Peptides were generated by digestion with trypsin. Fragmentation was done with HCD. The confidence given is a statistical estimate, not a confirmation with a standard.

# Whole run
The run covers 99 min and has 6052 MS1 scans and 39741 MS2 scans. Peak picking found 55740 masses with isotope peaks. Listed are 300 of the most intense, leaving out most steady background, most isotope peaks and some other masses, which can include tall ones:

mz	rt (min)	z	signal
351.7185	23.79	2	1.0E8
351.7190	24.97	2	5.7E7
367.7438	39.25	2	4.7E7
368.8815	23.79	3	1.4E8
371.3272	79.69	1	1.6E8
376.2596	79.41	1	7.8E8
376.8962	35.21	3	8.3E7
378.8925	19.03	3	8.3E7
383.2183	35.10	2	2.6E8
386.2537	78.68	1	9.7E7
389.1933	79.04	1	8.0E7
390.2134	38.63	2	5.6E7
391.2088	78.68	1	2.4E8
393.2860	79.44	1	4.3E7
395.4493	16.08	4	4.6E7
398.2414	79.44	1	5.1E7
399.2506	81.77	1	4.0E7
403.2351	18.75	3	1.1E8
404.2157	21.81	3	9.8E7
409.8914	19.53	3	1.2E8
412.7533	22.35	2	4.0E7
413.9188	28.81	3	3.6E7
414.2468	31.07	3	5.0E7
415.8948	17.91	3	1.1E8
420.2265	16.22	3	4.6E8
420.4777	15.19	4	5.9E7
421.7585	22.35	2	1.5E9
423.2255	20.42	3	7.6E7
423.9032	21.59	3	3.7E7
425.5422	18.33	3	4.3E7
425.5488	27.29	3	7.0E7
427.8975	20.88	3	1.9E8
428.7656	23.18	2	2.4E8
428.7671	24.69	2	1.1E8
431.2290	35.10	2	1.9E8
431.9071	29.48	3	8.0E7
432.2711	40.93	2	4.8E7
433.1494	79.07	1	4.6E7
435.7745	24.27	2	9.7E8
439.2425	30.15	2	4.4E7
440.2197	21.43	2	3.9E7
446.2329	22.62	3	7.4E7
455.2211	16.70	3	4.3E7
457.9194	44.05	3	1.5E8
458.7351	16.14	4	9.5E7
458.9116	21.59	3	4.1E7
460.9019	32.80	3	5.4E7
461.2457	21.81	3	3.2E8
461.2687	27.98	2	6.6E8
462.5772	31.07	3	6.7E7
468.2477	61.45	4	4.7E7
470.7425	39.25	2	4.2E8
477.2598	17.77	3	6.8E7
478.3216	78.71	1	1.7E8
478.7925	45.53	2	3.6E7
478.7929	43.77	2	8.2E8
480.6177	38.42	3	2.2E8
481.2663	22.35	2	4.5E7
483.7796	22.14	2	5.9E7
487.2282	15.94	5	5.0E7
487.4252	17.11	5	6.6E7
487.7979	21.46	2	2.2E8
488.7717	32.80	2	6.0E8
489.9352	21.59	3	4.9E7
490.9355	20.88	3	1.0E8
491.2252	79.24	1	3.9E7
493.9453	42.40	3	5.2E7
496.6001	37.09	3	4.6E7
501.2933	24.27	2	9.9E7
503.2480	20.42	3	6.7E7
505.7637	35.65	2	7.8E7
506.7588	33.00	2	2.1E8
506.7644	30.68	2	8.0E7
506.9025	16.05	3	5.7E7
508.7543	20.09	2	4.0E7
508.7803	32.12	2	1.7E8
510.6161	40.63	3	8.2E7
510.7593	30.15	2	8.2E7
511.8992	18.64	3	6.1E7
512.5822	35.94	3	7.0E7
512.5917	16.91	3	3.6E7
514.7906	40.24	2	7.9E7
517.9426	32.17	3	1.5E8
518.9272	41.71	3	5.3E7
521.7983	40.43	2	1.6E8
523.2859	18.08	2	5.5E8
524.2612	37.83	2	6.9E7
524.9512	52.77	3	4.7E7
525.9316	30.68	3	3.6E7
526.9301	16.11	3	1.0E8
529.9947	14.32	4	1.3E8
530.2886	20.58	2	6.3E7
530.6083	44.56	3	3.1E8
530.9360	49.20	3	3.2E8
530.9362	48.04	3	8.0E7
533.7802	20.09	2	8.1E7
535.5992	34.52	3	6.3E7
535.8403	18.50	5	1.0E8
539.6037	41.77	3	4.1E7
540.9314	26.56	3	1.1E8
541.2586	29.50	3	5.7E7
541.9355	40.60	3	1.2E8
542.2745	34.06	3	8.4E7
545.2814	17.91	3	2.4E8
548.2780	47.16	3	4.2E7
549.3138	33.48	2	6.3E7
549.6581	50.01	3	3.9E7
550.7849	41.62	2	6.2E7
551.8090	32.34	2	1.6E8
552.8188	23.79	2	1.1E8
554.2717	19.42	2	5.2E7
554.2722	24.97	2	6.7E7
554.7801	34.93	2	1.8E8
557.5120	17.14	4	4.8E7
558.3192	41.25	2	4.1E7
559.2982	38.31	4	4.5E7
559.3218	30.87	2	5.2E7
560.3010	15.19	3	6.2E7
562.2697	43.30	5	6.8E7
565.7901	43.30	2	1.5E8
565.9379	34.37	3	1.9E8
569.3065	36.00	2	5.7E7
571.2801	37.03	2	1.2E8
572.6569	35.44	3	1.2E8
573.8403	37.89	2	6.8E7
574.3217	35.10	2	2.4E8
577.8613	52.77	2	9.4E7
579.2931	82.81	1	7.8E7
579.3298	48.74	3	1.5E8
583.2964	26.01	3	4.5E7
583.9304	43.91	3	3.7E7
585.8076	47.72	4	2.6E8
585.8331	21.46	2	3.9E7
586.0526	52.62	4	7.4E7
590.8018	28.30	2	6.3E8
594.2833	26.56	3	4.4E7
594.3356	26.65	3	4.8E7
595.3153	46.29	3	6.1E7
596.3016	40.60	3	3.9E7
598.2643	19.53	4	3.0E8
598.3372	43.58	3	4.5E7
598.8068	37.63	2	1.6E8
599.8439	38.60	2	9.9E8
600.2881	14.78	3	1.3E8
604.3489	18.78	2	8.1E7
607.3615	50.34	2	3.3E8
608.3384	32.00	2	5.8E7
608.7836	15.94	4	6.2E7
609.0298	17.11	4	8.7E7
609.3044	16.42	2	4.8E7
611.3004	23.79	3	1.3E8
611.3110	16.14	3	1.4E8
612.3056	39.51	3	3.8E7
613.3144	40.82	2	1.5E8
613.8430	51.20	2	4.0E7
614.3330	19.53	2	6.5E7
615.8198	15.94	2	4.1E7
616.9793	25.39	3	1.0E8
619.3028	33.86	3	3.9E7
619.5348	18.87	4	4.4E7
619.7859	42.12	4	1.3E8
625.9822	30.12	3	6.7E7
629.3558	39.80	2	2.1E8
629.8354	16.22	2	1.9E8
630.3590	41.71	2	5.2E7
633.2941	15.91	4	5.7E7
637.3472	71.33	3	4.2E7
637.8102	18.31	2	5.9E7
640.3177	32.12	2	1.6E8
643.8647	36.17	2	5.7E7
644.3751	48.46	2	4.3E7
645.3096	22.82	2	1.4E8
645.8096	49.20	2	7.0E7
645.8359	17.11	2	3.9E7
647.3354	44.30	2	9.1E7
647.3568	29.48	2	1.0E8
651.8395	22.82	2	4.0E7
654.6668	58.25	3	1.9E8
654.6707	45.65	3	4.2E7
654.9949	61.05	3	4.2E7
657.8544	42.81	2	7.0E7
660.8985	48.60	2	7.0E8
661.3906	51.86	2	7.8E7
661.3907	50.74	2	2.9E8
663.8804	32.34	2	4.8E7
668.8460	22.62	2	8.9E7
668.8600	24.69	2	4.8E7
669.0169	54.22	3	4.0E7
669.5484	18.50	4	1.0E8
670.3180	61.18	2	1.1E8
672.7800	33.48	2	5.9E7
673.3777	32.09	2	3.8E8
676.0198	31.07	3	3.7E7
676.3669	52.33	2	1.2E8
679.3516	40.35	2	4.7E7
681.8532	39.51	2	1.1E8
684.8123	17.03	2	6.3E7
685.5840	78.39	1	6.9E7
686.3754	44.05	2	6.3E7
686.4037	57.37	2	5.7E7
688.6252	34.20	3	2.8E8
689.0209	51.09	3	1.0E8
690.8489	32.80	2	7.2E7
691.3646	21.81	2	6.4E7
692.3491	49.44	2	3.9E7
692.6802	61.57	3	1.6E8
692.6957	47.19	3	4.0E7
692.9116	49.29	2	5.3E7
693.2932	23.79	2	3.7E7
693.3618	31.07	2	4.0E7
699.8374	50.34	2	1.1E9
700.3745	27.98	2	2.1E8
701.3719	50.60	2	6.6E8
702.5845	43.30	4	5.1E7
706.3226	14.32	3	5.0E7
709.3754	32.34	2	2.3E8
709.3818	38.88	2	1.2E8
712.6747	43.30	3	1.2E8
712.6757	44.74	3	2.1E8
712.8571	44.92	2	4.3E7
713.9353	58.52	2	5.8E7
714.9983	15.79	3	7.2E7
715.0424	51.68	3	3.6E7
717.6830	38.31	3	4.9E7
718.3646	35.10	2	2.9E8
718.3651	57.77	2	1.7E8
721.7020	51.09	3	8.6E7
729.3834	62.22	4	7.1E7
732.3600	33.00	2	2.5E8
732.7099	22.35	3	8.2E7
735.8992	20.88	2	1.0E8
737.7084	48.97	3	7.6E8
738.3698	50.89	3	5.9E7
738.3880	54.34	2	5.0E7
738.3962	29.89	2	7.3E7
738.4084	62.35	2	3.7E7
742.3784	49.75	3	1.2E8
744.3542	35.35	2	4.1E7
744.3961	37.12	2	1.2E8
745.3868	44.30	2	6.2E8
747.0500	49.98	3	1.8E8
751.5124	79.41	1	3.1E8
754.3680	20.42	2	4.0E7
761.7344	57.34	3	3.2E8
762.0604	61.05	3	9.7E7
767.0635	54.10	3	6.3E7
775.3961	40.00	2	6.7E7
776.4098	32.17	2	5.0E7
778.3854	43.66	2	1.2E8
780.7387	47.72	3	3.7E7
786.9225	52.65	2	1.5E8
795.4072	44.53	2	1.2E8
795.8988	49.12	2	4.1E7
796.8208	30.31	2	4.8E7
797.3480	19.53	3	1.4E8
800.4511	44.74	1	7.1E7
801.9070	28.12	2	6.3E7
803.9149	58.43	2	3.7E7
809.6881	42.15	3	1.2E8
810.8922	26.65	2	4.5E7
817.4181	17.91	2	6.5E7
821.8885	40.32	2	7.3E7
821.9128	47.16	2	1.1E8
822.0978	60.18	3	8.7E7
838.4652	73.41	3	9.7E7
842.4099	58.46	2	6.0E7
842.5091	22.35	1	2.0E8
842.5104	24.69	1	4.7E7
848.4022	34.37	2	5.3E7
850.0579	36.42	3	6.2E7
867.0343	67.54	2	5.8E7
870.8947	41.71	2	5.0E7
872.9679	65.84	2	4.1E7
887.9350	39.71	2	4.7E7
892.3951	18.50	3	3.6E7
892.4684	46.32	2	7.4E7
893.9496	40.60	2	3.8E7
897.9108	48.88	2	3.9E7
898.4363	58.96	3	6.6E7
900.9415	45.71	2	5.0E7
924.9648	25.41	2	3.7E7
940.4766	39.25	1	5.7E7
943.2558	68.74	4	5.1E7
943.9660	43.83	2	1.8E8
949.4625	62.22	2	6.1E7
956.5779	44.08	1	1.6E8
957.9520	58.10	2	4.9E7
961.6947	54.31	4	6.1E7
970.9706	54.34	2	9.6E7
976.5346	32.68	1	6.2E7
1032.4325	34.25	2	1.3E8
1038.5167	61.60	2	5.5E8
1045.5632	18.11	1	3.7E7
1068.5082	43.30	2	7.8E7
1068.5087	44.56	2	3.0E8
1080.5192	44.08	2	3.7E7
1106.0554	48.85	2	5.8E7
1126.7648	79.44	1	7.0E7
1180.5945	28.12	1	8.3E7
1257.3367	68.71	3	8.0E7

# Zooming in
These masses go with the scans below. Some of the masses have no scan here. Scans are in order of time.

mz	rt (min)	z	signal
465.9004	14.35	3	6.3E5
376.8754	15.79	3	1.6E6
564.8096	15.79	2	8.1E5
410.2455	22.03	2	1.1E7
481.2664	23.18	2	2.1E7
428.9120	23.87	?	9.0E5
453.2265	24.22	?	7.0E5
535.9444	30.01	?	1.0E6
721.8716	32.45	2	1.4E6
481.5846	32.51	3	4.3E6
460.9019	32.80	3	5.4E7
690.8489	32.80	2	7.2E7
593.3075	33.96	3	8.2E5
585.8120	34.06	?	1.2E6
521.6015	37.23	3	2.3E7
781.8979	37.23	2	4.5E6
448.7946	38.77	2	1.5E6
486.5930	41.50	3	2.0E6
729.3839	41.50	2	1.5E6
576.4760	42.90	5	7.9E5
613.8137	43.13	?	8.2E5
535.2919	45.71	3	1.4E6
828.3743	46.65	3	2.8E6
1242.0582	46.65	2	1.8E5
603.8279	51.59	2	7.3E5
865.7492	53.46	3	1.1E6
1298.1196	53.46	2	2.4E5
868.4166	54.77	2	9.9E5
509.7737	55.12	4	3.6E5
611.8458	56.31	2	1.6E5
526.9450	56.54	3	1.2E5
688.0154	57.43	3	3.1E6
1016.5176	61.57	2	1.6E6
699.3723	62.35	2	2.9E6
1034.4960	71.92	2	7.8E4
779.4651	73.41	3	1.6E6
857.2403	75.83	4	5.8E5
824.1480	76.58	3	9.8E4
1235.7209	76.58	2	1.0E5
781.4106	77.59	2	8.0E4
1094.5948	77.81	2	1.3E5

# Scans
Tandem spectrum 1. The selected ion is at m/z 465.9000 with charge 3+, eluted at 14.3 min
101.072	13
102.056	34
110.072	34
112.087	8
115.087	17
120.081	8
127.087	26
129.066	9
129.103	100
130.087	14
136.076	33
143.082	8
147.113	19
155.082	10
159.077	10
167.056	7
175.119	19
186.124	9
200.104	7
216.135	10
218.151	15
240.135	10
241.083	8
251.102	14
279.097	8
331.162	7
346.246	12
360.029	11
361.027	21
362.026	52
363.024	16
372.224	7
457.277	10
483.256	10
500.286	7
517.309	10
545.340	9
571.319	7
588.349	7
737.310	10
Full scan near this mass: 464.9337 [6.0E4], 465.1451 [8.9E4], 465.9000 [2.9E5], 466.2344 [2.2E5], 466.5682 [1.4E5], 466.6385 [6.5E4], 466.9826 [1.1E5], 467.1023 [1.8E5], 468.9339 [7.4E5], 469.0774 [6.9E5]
Matched peaks: Imm-Q 101.072; y1-H2O+ 129.103; y1-NH3+ 130.087; Imm-Y 136.076; y1+ 147.113; b2+ 216.135; y2+ 218.151; b3+ 331.162; y3-NH3+ 372.224; y4-NH3+ 500.286; y4+ 517.309; y5-NH3+ 571.319; y5+ 588.349; b7+ 737.310
Peptide: SKDYAGDAAQK[+43.0058]AK
Match confidence: 85%
Next best: another sequence or form, probability 15%

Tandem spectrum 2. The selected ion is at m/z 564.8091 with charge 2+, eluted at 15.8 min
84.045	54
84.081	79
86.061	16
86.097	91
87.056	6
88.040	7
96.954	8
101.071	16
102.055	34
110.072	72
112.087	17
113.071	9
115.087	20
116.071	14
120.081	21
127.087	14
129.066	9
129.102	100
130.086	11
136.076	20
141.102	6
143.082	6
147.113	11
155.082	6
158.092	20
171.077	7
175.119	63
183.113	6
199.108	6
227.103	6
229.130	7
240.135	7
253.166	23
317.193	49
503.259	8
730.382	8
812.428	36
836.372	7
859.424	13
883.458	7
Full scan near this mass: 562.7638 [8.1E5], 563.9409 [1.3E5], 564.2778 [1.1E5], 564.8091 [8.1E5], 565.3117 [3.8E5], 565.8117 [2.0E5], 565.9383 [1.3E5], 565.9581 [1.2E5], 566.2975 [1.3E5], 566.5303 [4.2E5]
Matched peaks: Imm-E-H2O 84.045; Imm-L/I 86.097; Imm-N 87.056; Imm-D 88.040; Imm-E 102.055; Imm-R-NH3 112.087; y1-NH3+ 158.092; y1+ 175.119; y2-NH3+ 229.130; b2-NH3+ 253.166; y3+ 317.193; y5+ 503.259; y7+ 730.382; b7+ 812.428; y8+ 859.424; b8+ 883.458
Peptide: IRENIADAAR
Match confidence: 99%

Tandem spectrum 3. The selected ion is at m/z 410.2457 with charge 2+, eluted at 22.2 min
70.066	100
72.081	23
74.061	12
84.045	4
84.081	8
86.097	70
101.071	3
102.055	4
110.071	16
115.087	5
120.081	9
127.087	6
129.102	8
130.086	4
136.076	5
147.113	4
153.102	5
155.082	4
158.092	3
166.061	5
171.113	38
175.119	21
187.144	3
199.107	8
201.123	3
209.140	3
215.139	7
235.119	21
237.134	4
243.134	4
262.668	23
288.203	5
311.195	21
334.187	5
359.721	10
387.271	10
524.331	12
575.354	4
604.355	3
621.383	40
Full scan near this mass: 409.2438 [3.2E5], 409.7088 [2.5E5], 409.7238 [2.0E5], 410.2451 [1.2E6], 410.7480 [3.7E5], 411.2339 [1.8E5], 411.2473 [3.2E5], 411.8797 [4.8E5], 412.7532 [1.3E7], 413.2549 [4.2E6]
Matched peaks: Imm-P 70.066; Imm-V 72.081; a1+ 74.061; Imm-L/I 86.097; Imm-H 110.071; y1-NH3+ 158.092; a2+ 171.113; y1+ 175.119; b2+ 199.107; int. HV-CO 209.140; int. PH 235.119; int. HV 237.134; y4++ 262.668; y2+ 288.203; y5++ 311.195; int. PHV 334.187; y6++ 359.721; y3+ 387.271; y4+ 524.331; y5-NH3+ 604.355; y5+ 621.383
Peptide: TPPHVIR
Match confidence: 99%

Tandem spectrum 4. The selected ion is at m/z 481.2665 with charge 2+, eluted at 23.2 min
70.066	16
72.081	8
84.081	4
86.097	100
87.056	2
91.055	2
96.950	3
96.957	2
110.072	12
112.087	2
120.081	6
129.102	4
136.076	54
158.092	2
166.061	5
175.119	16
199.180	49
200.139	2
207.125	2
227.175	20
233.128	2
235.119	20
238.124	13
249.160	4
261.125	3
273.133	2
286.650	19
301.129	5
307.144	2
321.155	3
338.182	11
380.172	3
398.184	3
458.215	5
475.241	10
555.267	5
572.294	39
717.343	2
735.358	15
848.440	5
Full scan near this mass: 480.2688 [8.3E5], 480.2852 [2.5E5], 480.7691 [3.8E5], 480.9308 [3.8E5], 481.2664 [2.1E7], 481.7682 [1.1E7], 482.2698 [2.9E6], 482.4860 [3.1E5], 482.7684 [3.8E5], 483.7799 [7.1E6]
Matched peaks: Imm-P 70.066; Imm-L/I 86.097; Imm-H 110.072; Imm-R-NH3 112.087; Imm-Y 136.076; y1-NH3+ 158.092; y1+ 175.119; a2+ 199.180; int. PH-CO 207.125; b2+ 227.175; int. YP-CO 233.128; int. PH 235.119; int. YP 261.125; int. HY-CO 273.133; y4++ 286.650; int. HY 301.129; y2-NH3+ 321.155; y2+ 338.182; int. YPH 398.184; y3-NH3+ 458.215; y3+ 475.241; y4-NH3+ 555.267; y4+ 572.294; y5+ 735.358; y6+ 848.440
Peptide: LLYPHYR
Match confidence: 99%

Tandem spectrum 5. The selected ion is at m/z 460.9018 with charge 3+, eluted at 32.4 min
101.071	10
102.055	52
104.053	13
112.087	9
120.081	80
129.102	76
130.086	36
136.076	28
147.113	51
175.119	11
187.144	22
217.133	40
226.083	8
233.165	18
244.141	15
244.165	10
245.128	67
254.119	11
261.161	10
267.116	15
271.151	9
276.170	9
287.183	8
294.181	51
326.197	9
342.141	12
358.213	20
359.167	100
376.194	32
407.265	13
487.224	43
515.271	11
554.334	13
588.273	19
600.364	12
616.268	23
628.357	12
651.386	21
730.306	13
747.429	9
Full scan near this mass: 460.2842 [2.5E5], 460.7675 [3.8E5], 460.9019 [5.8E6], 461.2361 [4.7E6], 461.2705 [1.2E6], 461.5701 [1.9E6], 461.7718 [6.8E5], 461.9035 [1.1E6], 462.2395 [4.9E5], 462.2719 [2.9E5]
Matched peaks: Imm-Q 101.071; Imm-E 102.055; Imm-R-NH3 112.087; Imm-F 120.081; y1-H2O+ 129.102; y1-NH3+ 130.086; y1+ 147.113; int. PF-CO 217.133; int. FI-CO 233.165; b2+ 244.141; int. PF 245.128; int. FI 261.161; y2-H2O+ 276.170; y2+ 294.181; y5++ 326.197; b3-NH3+ 342.141; int. PFI 358.213; b3+ 359.167; y3+ 407.265; b4+ 487.224; y4+ 554.334; a5+ 588.273; b5+ 616.268; y5+ 651.386; b6+ 730.306
Peptide: RSDQENPFIFK
Match confidence: 99%

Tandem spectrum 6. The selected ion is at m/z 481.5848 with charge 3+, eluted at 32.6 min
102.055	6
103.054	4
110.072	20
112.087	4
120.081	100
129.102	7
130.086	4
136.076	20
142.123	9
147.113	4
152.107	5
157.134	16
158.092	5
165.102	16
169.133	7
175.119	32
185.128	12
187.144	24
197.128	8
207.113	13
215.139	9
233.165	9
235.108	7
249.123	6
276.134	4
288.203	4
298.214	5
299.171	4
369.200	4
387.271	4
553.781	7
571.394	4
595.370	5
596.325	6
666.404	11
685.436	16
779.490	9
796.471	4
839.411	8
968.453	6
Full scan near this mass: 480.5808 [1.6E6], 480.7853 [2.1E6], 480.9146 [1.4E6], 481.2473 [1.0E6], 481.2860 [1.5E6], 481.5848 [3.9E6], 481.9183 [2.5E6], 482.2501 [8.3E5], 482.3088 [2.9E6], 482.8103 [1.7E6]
Matched peaks: Imm-E 102.055; Imm-H 110.072; Imm-R-NH3 112.087; Imm-F 120.081; y1-NH3+ 158.092; y1+ 175.119; a2+ 187.144; b2-H2O+ 197.128; b2+ 215.139; y2+ 288.203; y5+ 596.325; y7+ 839.411; y8+ 968.453
Peptide: LTLFENENGHIR
Match confidence: 99%

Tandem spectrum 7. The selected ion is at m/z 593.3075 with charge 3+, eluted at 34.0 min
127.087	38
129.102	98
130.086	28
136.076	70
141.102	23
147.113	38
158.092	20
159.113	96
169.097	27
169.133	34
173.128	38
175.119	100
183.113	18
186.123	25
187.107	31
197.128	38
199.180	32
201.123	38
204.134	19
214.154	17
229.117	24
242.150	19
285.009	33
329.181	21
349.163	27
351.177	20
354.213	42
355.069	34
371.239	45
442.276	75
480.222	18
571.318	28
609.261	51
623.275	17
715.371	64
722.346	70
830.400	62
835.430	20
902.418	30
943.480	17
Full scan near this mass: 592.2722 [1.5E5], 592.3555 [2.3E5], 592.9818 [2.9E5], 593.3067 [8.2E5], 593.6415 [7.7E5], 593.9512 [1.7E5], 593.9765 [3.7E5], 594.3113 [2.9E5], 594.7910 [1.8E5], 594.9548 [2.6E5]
Matched peaks: int. AP-CO 141.102; y1-NH3+ 158.092; int. AP 169.097; int. PV-CO 169.133; y1+ 175.119; y3++ 186.123; int. PV 197.128; int. LD-CO 201.123; int. LD 229.117; b3+ 351.177; y3-NH3+ 354.213; y3+ 371.239; y4+ 442.276; b4+ 480.222; y5+ 571.318; b5+ 609.261; y7+ 715.371; b6+ 722.346; y8+ 830.400; b7+ 835.430; y9+ 943.480
Peptide: VNHEELILDGSEAPVR
Match confidence: 99%

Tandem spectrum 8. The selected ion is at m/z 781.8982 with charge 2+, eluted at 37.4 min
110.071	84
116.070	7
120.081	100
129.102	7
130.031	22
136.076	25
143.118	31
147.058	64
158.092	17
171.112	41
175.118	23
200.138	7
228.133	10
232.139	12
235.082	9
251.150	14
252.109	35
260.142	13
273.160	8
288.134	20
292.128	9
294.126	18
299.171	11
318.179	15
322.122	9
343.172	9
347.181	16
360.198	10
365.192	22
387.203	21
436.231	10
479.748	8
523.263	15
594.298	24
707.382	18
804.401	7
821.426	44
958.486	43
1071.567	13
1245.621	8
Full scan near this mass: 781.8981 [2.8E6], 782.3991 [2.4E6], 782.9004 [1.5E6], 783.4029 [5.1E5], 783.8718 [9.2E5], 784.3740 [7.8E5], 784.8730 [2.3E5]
Matched peaks: Imm-H 110.071; Imm-F 120.081; Imm-Y 136.076; a2+ 143.118; y1-NH3+ 158.092; b2+ 171.112; y1+ 175.118; int. NI-CO 200.138; int. NI 228.133; y2+ 232.139; int. IH 251.150; int. HN 252.109; int. YQ 292.128; int. FC[+71.0371]-CO 294.126; int. NIA 299.171; b3+ 318.179; int. FC[+71.0371] 322.122; y3-NH3+ 343.172; y3+ 360.198; int. IHN 365.192; int. HNIA 436.231; y8++ 479.748; y4+ 523.263; y5+ 594.298; y6+ 707.382; y7-NH3+ 804.401; y7+ 821.426; y8+ 958.486; y9+ 1071.567; y10+ 1245.621
Peptide: VAFC[+71.0371]IHNIAYQGR
Match confidence: 85%
Next best: another sequence or form, probability 15%

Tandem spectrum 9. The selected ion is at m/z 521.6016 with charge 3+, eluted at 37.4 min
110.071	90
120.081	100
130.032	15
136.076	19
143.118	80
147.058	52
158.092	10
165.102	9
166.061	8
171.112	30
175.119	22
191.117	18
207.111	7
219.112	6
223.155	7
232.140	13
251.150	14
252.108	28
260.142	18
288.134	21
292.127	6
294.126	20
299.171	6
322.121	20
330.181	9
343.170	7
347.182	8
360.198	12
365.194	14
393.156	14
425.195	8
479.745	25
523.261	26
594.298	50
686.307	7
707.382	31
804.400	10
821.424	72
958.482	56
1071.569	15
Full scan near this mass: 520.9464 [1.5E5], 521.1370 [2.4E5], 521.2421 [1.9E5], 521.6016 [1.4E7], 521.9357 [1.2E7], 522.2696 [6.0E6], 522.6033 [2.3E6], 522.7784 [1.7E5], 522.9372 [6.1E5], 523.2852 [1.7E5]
The same neutral mass as scan 8, at another charge and at about the same time. The peaks in common include that scan's y3+, y4+, y5+, y6+, y7+, y8+, y8++ and y9+.
Matched peaks: Imm-H 110.071; Imm-F 120.081; Imm-Y 136.076; a2+ 143.118; y1-NH3+ 158.092; b2+ 171.112; y1+ 175.119; int. AF-CO 191.117; int. AF 219.112; int. IH-CO 223.155; y2+ 232.140; int. IH 251.150; int. HN 252.108; int. YQ 292.127; int. FC[+71.0371]-CO 294.126; int. NIA 299.171; int. FC[+71.0371] 322.121; y3-NH3+ 343.170; y3+ 360.198; int. IHN 365.194; int. AFC[+71.0371] 393.156; int. C[+71.0371]IH 425.195; y8++ 479.745; y4+ 523.261; y5+ 594.298; y6+ 707.382; y7-NH3+ 804.400; y7+ 821.424; y8+ 958.482; y9+ 1071.569
Peptide: VAFC[+71.0371]IHNIAYQGR
Match confidence: 70%
Next best: another sequence or form, probability 30%

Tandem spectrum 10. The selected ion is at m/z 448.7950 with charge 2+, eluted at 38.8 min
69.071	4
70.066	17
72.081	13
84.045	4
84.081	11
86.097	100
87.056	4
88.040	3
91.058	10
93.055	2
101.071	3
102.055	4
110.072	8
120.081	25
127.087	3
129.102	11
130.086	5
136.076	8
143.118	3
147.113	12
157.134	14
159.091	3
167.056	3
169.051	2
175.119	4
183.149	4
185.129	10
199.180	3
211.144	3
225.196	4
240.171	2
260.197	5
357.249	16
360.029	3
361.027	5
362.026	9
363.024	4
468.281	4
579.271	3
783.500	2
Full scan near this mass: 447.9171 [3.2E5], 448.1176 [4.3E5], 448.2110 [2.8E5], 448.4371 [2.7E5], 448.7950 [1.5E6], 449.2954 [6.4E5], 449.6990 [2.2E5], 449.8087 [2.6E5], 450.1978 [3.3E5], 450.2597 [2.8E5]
Matched peaks: Imm-P 70.066; Imm-E-H2O 84.045; Imm-K-NH3 84.081; Imm-L/I 86.097; Imm-E 102.055; y1-H2O+ 129.102; y1-NH3+ 130.086; y1+ 147.113; a2+ 157.134; int. PL-CO 183.149; b2+ 185.129; int. PL 211.144; y2+ 260.197; y3+ 357.249; y4-H2O+ 468.281; y7+ 783.500
Peptide: IALIEPLK
Match confidence: 99%

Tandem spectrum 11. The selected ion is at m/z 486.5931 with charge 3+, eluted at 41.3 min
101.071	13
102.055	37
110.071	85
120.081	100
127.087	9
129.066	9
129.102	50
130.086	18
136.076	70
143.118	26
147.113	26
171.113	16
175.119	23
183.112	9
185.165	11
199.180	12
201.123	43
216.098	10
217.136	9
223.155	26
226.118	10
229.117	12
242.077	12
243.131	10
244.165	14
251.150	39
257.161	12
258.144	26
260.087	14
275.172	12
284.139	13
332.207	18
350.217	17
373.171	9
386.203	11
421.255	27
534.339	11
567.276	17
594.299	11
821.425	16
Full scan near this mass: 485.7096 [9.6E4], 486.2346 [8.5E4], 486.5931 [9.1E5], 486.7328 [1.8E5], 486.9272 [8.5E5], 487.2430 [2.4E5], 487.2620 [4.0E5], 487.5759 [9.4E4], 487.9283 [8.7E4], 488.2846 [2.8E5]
Matched peaks: Imm-Q 101.071; Imm-E 102.055; Imm-H 110.071; y1-H2O+ 129.102; y1-NH3+ 130.086; Imm-Y 136.076; int. VA-CO 143.118; y1+ 147.113; int. VA 171.113; int. DI-CO 201.123; a2+ 223.155; int. DI 229.117; int. LE 243.131; b2+ 251.150; y2-H2O+ 257.161; y2-NH3+ 258.144; y2+ 275.172; y4++ 284.139; b3-H2O+ 332.207; b3+ 350.217; y3-H2O+ 386.203; b4+ 421.255; b5+ 534.339; y4+ 567.276
Peptide: HLVALEDIYEQK
Match confidence: 99%

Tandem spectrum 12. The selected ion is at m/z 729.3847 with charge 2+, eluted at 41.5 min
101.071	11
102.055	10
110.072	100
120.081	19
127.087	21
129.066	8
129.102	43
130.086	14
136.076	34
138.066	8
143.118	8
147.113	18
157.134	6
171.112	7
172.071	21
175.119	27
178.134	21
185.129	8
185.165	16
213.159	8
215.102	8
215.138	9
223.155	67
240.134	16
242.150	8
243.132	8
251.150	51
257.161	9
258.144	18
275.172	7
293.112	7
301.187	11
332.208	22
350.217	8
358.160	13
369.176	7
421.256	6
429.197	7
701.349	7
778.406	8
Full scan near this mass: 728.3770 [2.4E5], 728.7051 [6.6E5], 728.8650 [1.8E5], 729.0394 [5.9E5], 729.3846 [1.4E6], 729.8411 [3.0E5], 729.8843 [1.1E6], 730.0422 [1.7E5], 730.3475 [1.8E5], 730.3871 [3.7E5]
Same neutral mass as scan 11, in a different charge state and at about the same time. The peaks in common include that scan's b2+, b3+, b4+, y1+ and y2+.
Matched peaks: Imm-Q 101.071; Imm-E 102.055; Imm-H 110.072; y1-H2O+ 129.102; y1-NH3+ 130.086; Imm-Y 136.076; int. VA-CO 143.118; y1+ 147.113; int. AL-CO 157.134; int. VA 171.112; int. AL 185.129; int. LV-CO 185.165; int. LV 213.159; int. LE-CO 215.138; a2+ 223.155; int. LE 243.132; b2+ 251.150; y2-H2O+ 257.161; y2-NH3+ 258.144; y2+ 275.172; int. YE 293.112; b3-H2O+ 332.208; b3+ 350.217; int. LED 358.160; b4+ 421.256; int. ALED 429.197; b7+ 778.406
Peptide: HLVALEDIYEQK
Match confidence: 99%

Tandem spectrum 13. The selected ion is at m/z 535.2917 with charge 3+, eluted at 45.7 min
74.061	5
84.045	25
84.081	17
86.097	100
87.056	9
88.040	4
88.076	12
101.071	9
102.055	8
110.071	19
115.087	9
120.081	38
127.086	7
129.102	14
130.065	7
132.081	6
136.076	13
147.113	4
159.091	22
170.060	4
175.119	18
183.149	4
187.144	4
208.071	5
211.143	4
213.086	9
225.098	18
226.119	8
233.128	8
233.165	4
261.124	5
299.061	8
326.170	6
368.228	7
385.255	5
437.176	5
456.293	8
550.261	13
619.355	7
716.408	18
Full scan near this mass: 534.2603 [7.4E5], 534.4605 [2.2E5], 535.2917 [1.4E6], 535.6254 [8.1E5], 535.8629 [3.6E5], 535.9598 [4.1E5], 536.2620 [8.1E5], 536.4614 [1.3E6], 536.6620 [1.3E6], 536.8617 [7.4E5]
Matched peaks: Imm-Q-NH3 84.045; Imm-L/I 86.097; Imm-D 88.040; Imm-Q 101.071; Imm-H 110.071; Imm-Y 136.076; y1+ 175.119; int. IP-CO 183.149; int. IP 211.143; int. PD 213.086; b2+ 225.098; int. PQ 226.119; int. PY-CO 233.128; int. PY 261.124; int. PDI 326.170; y3-NH3+ 368.228; y3+ 385.255; b4+ 437.176; y4+ 456.293; b5+ 550.261; y5+ 619.355; y6+ 716.408
Peptide: SHPDIPQLPYAPLR
Match confidence: 99%

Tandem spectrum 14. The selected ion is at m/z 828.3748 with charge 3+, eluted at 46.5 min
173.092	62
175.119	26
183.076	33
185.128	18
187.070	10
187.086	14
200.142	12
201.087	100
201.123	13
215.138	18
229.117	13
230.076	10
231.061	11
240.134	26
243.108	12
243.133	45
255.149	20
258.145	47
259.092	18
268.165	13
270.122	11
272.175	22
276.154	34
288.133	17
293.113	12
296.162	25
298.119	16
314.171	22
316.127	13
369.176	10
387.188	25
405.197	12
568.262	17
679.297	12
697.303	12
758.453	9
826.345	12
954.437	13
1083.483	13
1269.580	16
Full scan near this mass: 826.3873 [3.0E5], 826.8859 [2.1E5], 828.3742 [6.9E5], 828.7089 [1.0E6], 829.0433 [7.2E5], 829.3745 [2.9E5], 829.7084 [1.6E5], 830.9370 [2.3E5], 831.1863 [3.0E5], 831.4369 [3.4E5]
Matched peaks: a2+ 173.092; b2-H2O+ 183.076; int. AL 185.128; b2+ 201.087; int. LD-CO 201.123; int. LE-CO 215.138; int. LD 229.117; int. DN 230.076; int. DD 231.061; int. NQ 243.108; int. LE 243.133; y2-H2O+ 258.145; int. EE 259.092; y2+ 276.154; int. EW-CO 288.133; int. EY 293.113; b3-H2O+ 296.162; int. EW-H2O 298.119; b3+ 314.171; int. EW 316.127; y3-H2O+ 387.188; y3+ 405.197; y4+ 568.262; y5-H2O+ 679.297; y5+ 697.303; y6+ 826.345; y7+ 954.437; y8+ 1083.483; y10+ 1269.580
Peptide: EALEWLDDNQSVEKEEYEEK
Match confidence: 98%

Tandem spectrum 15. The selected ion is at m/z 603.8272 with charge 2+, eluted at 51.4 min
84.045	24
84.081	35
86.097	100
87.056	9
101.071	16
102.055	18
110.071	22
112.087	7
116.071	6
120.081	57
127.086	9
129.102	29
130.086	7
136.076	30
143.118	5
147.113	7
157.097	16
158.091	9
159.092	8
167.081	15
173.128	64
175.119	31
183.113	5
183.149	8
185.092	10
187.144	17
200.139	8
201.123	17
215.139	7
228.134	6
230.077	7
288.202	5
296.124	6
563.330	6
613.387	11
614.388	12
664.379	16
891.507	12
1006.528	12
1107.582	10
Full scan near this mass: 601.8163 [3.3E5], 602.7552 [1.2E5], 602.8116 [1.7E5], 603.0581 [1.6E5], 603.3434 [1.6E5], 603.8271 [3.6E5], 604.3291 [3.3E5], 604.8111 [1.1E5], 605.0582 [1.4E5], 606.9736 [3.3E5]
Matched peaks: Imm-L/I 86.097; Imm-N 87.056; Imm-R-NH3 112.087; Imm-F 120.081; y1-NH3+ 158.091; a2+ 173.128; y1+ 175.119; b2-H2O+ 183.113; int. LT-CO 187.144; int. NL-CO 200.139; b2+ 201.123; int. LT 215.139; int. NL 228.134; int. DN 230.077; y5+ 563.330; y6+ 664.379; y8+ 891.507; y9+ 1006.528
Peptide: TVDNLTAFLGR
Match confidence: 99%

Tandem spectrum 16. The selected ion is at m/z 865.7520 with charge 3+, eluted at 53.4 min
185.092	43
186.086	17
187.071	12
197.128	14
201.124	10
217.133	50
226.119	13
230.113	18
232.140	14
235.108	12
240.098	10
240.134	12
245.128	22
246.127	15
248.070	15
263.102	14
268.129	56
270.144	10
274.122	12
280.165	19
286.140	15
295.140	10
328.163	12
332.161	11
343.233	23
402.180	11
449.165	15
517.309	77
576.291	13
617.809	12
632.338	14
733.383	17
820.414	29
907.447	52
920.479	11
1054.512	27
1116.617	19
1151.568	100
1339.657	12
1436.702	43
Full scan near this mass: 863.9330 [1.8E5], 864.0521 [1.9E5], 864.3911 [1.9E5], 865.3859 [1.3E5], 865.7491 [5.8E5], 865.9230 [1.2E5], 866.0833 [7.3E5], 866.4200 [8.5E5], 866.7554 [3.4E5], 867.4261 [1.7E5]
Matched peaks: int. PS 185.092; b2+ 186.086; int. DA 187.071; int. SI 201.124; int. PF-CO 217.133; int. QP 226.119; y2+ 232.140; int. FS 235.108; int. PF 245.128; int. C[+57.0215]I-CO 246.127; int. SC[+57.0215] 248.070; int. PST-H2O 268.129; int. C[+57.0215]I 274.122; int. PST 286.140; int. PFS 332.161; int. C[+57.0215]IQ 402.180; y5+ 517.309; y11++ 576.291; y12-H2O++ 617.809; y6+ 632.338; y7+ 733.383; y8+ 820.414; y9+ 907.447; y10+ 1054.512; y11+ 1151.568; y13+ 1339.657; y14+ 1436.702
Peptide: ANSTSC[+57.0215]IQPSIPSTPFSSTDATLGR
Match confidence: 90%

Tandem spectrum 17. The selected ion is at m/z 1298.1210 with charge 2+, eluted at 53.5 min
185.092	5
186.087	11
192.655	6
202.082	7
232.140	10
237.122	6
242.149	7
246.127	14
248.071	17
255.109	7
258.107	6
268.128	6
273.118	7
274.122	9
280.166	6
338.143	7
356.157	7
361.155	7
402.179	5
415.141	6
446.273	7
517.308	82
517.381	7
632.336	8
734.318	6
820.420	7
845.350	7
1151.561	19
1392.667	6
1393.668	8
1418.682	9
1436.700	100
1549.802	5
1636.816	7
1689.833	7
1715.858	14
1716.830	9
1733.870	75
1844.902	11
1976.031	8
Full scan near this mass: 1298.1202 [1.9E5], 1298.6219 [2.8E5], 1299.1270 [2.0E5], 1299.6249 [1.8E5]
Same neutral mass as scan 16, at another charge and at about the same time. The peaks in common include that scan's b2+, y2+, y5+, y6+, y8+, y11+ and y14+.
Matched peaks: int. PS 185.092; b2+ 186.087; int. NS 202.082; y2+ 232.140; int. IQ 242.149; int. C[+57.0215]I-CO 246.127; int. SC[+57.0215] 248.071; b3-H2O+ 255.109; b3+ 273.118; int. C[+57.0215]I 274.122; b4-H2O+ 356.157; int. SC[+57.0215]I 361.155; int. C[+57.0215]IQ 402.179; y4+ 446.273; y5+ 517.308; y6+ 632.336; b7+ 734.318; y8+ 820.420; b8-NH3+ 845.350; y11+ 1151.561; y14-H2O+ 1418.682; y14+ 1436.700; y16+ 1636.816; y17-H2O+ 1715.858; y17-NH3+ 1716.830; y17+ 1733.870; y18-NH3+ 1844.902
Peptide: ANSTSC[+57.0215]IQPSIPSTPFSSTDATLGR
Match confidence: 99%

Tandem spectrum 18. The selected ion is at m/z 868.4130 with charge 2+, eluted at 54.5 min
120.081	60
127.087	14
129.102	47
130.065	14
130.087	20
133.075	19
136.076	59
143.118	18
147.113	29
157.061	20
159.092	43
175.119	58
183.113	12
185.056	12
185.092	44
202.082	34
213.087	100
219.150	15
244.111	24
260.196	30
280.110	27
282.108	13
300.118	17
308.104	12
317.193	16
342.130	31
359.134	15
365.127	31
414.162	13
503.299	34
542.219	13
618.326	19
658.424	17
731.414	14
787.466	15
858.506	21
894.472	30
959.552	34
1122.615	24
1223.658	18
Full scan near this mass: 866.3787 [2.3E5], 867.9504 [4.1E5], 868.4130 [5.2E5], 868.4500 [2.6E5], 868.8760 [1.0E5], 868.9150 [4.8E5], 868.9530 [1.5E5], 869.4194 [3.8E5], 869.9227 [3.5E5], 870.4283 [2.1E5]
Matched peaks: y1-H2O+ 129.102; y1-NH3+ 130.087; Imm-Y 136.076; y1+ 147.113; Imm-W 159.092; b2-NH3+ 185.056; b2+ 202.082; y2+ 260.196; b3-NH3+ 282.108; int. PDS 300.118; int. DGW 359.134; b4+ 414.162; y4+ 503.299; int. PDSNQ 542.219; y5+ 618.326; y6+ 731.414; y7+ 894.472
Peptide: SNPDSNQVYLDGWLK
Match confidence: 90%

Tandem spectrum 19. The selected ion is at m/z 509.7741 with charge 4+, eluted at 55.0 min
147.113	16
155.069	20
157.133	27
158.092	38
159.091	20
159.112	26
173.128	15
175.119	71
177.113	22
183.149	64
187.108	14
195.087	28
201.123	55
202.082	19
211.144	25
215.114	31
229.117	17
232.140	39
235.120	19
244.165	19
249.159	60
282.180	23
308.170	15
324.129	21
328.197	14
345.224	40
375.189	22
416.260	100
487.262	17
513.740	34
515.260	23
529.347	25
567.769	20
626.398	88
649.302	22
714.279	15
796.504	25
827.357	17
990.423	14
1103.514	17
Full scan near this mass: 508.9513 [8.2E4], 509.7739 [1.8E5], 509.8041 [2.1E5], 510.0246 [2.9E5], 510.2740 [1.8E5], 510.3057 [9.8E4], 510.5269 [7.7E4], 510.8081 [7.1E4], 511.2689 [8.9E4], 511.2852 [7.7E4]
Matched peaks: y1-NH3+ 158.092; y1+ 175.119; int. LP-CO 183.149; int. HG 195.087; int. LD-CO 201.123; int. LP 211.144; y2-NH3+ 215.114; int. LD 229.117; y2+ 232.140; a2+ 249.159; int. PIA 282.180; int. LHG 308.170; int. DAH 324.129; y3-NH3+ 328.197; y3+ 345.224; y4+ 416.260; y5+ 529.347; y6+ 626.398; b11++ 649.302; y8+ 796.504; b8+ 990.423; b9+ 1103.514
Peptide: YLDAHFNELHGLPIAIGR
Match confidence: 99%

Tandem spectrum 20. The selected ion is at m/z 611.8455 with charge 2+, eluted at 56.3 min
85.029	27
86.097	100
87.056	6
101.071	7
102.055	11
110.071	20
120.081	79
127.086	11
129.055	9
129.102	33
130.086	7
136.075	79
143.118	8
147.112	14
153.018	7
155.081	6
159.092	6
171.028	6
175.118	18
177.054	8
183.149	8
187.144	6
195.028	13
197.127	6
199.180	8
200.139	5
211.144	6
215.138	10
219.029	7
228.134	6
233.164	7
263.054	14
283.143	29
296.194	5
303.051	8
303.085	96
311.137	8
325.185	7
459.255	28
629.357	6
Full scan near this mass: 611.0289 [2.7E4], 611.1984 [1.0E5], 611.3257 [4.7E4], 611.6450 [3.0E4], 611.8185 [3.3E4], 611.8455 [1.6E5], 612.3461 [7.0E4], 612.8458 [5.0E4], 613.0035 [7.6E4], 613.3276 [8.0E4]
Matched peaks: Imm-L/I 86.097; Imm-F 120.081; int. PG-CO 127.086; y1-H2O+ 129.102; y1-NH3+ 130.086; Imm-Y 136.075; y1+ 147.112; int. PG 155.081; int. LP-CO 183.149; y2-H2O+ 200.139; int. LP 211.144; int. GIG 228.134; a2+ 283.143; b2+ 311.137; int. GLPG 325.185; y5+ 459.255; y7+ 629.357
Peptide: YFLGIGLPGSAK
Match confidence: 90%

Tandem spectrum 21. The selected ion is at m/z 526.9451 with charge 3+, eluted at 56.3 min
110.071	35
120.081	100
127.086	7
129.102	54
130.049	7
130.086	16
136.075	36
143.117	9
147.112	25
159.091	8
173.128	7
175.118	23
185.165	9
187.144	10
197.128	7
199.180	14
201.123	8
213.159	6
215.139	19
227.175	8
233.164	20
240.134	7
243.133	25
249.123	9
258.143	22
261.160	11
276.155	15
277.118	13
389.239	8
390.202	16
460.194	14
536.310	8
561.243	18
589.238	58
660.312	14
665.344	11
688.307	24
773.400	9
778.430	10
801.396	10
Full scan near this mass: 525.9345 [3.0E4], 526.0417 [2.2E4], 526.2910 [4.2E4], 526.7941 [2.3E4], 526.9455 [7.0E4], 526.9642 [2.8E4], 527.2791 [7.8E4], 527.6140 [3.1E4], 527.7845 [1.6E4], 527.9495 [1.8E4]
Matched peaks: Imm-F 120.081; y1-H2O+ 129.102; y1-NH3+ 130.086; y1+ 147.112; int. VL-CO 185.165; int. LL-CO 199.180; int. VL 213.159; int. LE-CO 215.139; int. LL 227.175; int. FI-CO 233.164; int. LE 243.133; int. EF-CO 249.123; y2-H2O+ 258.143; int. FI 261.160; y2+ 276.155; int. EF 277.118; y3+ 389.239; int. LEF 390.202; b3+ 460.194; y4+ 536.310; a4+ 561.243; b4+ 589.238; a5+ 660.312; y5+ 665.344; b5+ 688.307; a6+ 773.400; y6+ 778.430; b6+ 801.396
Peptide: RC[+71.0371]EEVLLEFIEK
Match confidence: 70%
Next best: another sequence or form, probability 30%

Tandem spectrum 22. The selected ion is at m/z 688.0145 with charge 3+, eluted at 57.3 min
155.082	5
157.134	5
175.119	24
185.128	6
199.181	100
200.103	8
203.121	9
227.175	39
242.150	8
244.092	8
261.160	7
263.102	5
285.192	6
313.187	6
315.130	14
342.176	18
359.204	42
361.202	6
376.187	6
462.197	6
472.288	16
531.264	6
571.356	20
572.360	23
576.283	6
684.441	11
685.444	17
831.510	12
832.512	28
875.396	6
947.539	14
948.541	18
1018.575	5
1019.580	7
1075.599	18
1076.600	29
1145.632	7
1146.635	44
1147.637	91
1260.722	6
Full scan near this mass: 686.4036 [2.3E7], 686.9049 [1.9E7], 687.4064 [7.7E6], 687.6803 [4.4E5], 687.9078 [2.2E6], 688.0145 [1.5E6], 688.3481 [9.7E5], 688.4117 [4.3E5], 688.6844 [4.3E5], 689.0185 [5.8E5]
Matched peaks: no ion series assigned
Peptide: no reliable match

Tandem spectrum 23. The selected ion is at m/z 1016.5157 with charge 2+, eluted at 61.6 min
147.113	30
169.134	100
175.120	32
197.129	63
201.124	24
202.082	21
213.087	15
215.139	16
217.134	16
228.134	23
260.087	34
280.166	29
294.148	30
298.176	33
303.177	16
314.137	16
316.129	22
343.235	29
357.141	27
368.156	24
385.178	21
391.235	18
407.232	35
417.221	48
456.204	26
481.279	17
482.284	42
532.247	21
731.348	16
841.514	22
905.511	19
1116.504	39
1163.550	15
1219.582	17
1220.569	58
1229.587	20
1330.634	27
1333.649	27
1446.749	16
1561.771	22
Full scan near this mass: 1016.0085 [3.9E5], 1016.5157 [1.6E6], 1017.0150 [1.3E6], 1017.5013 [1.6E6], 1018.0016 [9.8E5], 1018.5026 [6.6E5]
Matched peaks: y1+ 147.113; b3+ 260.087; y2+ 294.148; y3-CH4SO+ 343.235; b4+ 357.141; y3+ 407.232; b5+ 456.204; y9-CH4SO+ 841.514; y9+ 905.511
Peptide: SGDPVTADDLGVGGALTVLM[+15.9949]K
Match confidence: 90%

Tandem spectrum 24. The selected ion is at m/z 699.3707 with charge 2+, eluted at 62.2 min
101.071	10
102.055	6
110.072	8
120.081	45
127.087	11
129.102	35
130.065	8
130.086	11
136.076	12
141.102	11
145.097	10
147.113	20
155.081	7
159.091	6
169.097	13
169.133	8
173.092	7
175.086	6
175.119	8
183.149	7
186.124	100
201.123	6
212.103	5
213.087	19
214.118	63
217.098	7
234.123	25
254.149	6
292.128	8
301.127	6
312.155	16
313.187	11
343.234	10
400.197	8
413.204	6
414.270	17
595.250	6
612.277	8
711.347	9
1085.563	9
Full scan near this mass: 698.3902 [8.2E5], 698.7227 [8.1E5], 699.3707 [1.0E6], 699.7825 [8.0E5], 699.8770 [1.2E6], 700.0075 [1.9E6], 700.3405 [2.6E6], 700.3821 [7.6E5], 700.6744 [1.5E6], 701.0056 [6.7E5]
Matched peaks: y1-H2O+ 129.102; y1-NH3+ 130.086; y1+ 147.113; Imm-W 159.091; a2+ 186.124; b2+ 214.118; int. VPD 312.155; b3+ 313.187; int. VWN 400.197; int. PDVWN 612.277; int. PDVWNV 711.347; y9+ 1085.563
Peptide: NVVPDVWNVLDK
Match confidence: 90%

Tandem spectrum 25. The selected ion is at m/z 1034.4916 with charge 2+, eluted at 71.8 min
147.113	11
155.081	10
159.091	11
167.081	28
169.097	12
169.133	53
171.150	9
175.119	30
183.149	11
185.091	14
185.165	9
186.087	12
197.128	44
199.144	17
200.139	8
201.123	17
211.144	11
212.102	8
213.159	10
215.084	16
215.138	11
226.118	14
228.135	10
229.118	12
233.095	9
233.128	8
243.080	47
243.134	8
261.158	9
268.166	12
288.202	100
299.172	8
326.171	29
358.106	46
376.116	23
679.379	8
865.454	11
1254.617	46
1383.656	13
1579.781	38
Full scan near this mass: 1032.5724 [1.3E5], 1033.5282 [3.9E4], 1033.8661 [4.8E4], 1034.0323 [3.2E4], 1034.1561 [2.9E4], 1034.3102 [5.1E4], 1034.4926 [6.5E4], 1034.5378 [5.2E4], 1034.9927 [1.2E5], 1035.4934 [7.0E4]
Matched peaks: Imm-W 159.091; int. PV-CO 169.133; y1+ 175.119; int. LP-CO 183.149; int. PV 197.128; int. DL-CO 201.123; int. LP 211.144; int. DL 229.118; a2+ 233.095; b2-H2O+ 243.080; y2+ 288.202; int. DLP 326.171; b3-H2O+ 358.106; b3+ 376.116; y5+ 679.379; y6+ 865.454; y9+ 1254.617; y10+ 1383.656; y12+ 1579.781
Peptide: EMDLPVEPYEWYLDLR
Match confidence: 99%

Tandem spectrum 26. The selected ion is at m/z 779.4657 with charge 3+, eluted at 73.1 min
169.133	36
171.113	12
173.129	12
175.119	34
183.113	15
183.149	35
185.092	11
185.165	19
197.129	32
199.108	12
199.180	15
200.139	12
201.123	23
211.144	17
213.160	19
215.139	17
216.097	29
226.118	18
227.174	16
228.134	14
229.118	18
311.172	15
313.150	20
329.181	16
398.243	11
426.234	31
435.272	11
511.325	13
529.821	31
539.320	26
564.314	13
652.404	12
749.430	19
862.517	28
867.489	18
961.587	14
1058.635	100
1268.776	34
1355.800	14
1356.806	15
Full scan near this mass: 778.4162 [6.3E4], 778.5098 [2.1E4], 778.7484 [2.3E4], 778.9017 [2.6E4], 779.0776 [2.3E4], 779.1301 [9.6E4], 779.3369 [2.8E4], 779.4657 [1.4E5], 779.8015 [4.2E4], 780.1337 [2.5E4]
Matched peaks: int. PV-CO 169.133; int. PT-CO 171.113; int. IS-CO 173.129; y1+ 175.119; int. IS-H2O 183.113; a2+ 183.149; int. SP 185.092; int. VL-CO 185.165; int. PV 197.129; int. PT 199.108; int. II-CO 199.180; int. IS 201.123; b2+ 211.144; int. VL 213.160; int. II 227.174; int. DI 229.118; y3+ 435.272; y8++ 529.821; y4+ 564.314; y5+ 749.430; y6+ 862.517; y7+ 961.587; y8+ 1058.635; y10+ 1268.776; y11+ 1355.800; y11+ isotope 1356.806
Peptide: LPTDIISKISPLPVLK[+57.0215]EIFR
Match confidence: 40%
Next best: another sequence or form, probability 60%

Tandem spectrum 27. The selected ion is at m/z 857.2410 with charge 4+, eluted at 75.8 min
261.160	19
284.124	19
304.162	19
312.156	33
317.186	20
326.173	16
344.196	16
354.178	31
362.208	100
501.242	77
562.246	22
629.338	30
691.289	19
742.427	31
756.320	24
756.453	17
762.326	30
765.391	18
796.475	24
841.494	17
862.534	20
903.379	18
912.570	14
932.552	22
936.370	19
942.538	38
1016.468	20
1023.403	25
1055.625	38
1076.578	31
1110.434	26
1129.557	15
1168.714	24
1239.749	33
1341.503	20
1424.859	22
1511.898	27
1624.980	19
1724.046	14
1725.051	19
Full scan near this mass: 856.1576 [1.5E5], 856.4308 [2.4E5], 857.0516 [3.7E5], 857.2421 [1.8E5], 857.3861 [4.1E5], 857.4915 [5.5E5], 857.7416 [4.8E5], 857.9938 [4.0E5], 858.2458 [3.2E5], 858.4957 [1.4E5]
Matched peaks: int. IF 261.160; b3-H2O+ 344.196; int. PQQ 354.178; b3+ 362.208; y4+ 501.242; y5+ 629.338; y6+ 742.427; y14++ 756.453; y7+ 841.494; y16++ 862.534; y8+ 942.538; y9+ 1055.625; y10+ 1168.714; y11+ 1239.749; y13+ 1424.859; y14+ 1511.898; y15+ 1624.980; y16+ 1724.046; y16+ isotope 1725.051
Peptide: TIFLPQQTDADFILVVLSGKAILTVLKPNDR
Match confidence: 90%

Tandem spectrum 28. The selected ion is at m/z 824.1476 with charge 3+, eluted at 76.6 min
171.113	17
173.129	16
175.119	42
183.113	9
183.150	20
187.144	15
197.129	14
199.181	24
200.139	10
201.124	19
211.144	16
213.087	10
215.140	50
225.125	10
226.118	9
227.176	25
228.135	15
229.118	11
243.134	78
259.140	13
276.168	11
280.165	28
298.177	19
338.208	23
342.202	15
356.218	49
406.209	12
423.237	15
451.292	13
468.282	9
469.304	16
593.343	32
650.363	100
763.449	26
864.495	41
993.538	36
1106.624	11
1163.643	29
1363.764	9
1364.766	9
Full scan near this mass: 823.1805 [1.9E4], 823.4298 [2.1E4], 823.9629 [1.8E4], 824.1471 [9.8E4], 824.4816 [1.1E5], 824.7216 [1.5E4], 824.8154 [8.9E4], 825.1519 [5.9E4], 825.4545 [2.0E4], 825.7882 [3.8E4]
Matched peaks: int. LG 171.113; int. VT-CO 173.129; y1+ 175.119; int. VT-H2O 183.113; int. PL-CO 183.150; int. LL-CO 199.181; int. VT 201.124; int. PL 211.144; a2+ 215.140; b2-H2O+ 225.125; int. LL 227.176; int. LGG 228.135; int. LD 229.118; b2+ 243.134; y2-NH3+ 259.140; y2+ 276.168; int. VTP-H2O 280.165; int. VTP 298.177; b3-H2O+ 338.208; int. LLD 342.202; b3+ 356.218; y3-NH3+ 406.209; y3+ 423.237; b4-H2O+ 451.292; int. PLSLG 468.282; b4+ 469.304; y5+ 593.343; y6+ 650.363; y7+ 763.449; y8+ 864.495; y9+ 993.538; y10+ 1106.624; y11+ 1163.643; y13+ 1363.764; y13+ isotope 1364.766
Peptide: ELLLLDVTPLSLGIETLGGIFTR
Match confidence: 99%

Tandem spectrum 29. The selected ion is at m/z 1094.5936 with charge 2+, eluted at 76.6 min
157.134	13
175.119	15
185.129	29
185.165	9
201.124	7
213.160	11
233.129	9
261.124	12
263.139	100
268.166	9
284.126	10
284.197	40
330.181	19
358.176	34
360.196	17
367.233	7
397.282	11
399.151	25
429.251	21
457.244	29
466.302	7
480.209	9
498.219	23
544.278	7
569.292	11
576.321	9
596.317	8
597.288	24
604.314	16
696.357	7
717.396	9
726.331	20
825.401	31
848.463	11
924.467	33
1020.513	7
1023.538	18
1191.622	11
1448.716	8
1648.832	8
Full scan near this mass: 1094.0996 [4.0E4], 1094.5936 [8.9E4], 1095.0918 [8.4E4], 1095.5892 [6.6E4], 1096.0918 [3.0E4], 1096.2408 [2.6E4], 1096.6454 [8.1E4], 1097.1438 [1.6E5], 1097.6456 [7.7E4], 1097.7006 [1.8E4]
Matched peaks: y2+ 263.139; int. PGE 284.126; int. PPY 358.176; int. PGED 399.151; int. PPYV 457.244; b5-H2O+ 480.209; b5+ 498.219; a6+ 569.292; b6+ 597.288; int. PPYVF 604.314; b7+ 696.357; int. PPYVFL 717.396; b8+ 825.401; b9+ 924.467; b10+ 1023.538; b12-H2O+ 1191.622
Peptide: VPGEDVVEVVVSPPYVFLPF
Match confidence: 90%

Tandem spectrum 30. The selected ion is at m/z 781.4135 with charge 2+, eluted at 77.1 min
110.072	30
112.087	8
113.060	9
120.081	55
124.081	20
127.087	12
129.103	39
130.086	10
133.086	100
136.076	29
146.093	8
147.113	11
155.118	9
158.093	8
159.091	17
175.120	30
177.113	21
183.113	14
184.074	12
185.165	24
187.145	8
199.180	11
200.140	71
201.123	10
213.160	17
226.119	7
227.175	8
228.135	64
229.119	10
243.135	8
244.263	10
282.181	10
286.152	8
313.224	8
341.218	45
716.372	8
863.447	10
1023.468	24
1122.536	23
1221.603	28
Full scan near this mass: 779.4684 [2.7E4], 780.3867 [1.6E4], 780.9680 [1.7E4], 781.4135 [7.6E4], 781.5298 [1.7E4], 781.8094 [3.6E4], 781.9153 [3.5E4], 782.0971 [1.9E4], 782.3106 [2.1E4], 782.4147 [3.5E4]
Matched peaks: Imm-R-NH3 112.087; Imm-F 120.081; y1-NH3+ 158.093; y1+ 175.120; int. IV-CO 185.165; int. LI-CO 199.180; a2+ 200.140; int. EV-CO 201.123; int. IV 213.160; int. LI 227.175; b2+ 228.135; int. EV 229.119; y2-NH3+ 286.152; a3+ 313.224; b3+ 341.218; y6+ 716.372; y7+ 863.447; y8+ 1023.468; y9+ 1122.536; y10+ 1221.603
Peptide: NLIVVC[+57.0215]FEVNAQR
Match confidence: 99%

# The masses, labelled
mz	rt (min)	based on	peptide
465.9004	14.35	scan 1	SKDYAGDAAQK[+43.0058]AK
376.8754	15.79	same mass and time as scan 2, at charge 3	IRENIADAAR
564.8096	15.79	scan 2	IRENIADAAR
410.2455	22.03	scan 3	TPPHVIR
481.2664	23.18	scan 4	LLYPHYR
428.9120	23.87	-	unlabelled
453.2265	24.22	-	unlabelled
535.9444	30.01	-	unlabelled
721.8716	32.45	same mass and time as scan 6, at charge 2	LTLFENENGHIR
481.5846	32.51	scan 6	LTLFENENGHIR
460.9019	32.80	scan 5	RSDQENPFIFK
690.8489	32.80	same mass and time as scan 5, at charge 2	RSDQENPFIFK
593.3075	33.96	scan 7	VNHEELILDGSEAPVR
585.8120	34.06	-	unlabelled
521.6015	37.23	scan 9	VAFC[+71.0371]IHNIAYQGR (uncertain)
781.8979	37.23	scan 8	VAFC[+71.0371]IHNIAYQGR
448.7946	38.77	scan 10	IALIEPLK
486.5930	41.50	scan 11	HLVALEDIYEQK
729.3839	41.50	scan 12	HLVALEDIYEQK
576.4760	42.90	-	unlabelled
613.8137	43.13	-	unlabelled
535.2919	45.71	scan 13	SHPDIPQLPYAPLR
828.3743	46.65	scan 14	EALEWLDDNQSVEKEEYEEK
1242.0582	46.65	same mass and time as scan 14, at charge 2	EALEWLDDNQSVEKEEYEEK
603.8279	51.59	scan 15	TVDNLTAFLGR
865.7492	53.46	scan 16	ANSTSC[+57.0215]IQPSIPSTPFSSTDATLGR
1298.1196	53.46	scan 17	ANSTSC[+57.0215]IQPSIPSTPFSSTDATLGR
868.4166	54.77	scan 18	SNPDSNQVYLDGWLK
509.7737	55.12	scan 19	YLDAHFNELHGLPIAIGR
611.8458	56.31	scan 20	YFLGIGLPGSAK
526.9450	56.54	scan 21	RC[+71.0371]EEVLLEFIEK (uncertain)
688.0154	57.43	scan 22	unlabelled
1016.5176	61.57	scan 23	SGDPVTADDLGVGGALTVLM[+15.9949]K
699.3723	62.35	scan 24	NVVPDVWNVLDK
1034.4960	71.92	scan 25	EMDLPVEPYEWYLDLR
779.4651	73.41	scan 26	LPTDIISKISPLPVLK[+57.0215]EIFR (only a guess)
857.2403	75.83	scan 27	TIFLPQQTDADFILVVLSGKAILTVLKPNDR
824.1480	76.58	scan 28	ELLLLDVTPLSLGIETLGGIFTR
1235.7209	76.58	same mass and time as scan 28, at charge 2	ELLLLDVTPLSLGIETLGGIFTR
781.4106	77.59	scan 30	NLIVVC[+57.0215]FEVNAQR
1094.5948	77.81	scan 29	VPGEDVVEVVVSPPYVFLPF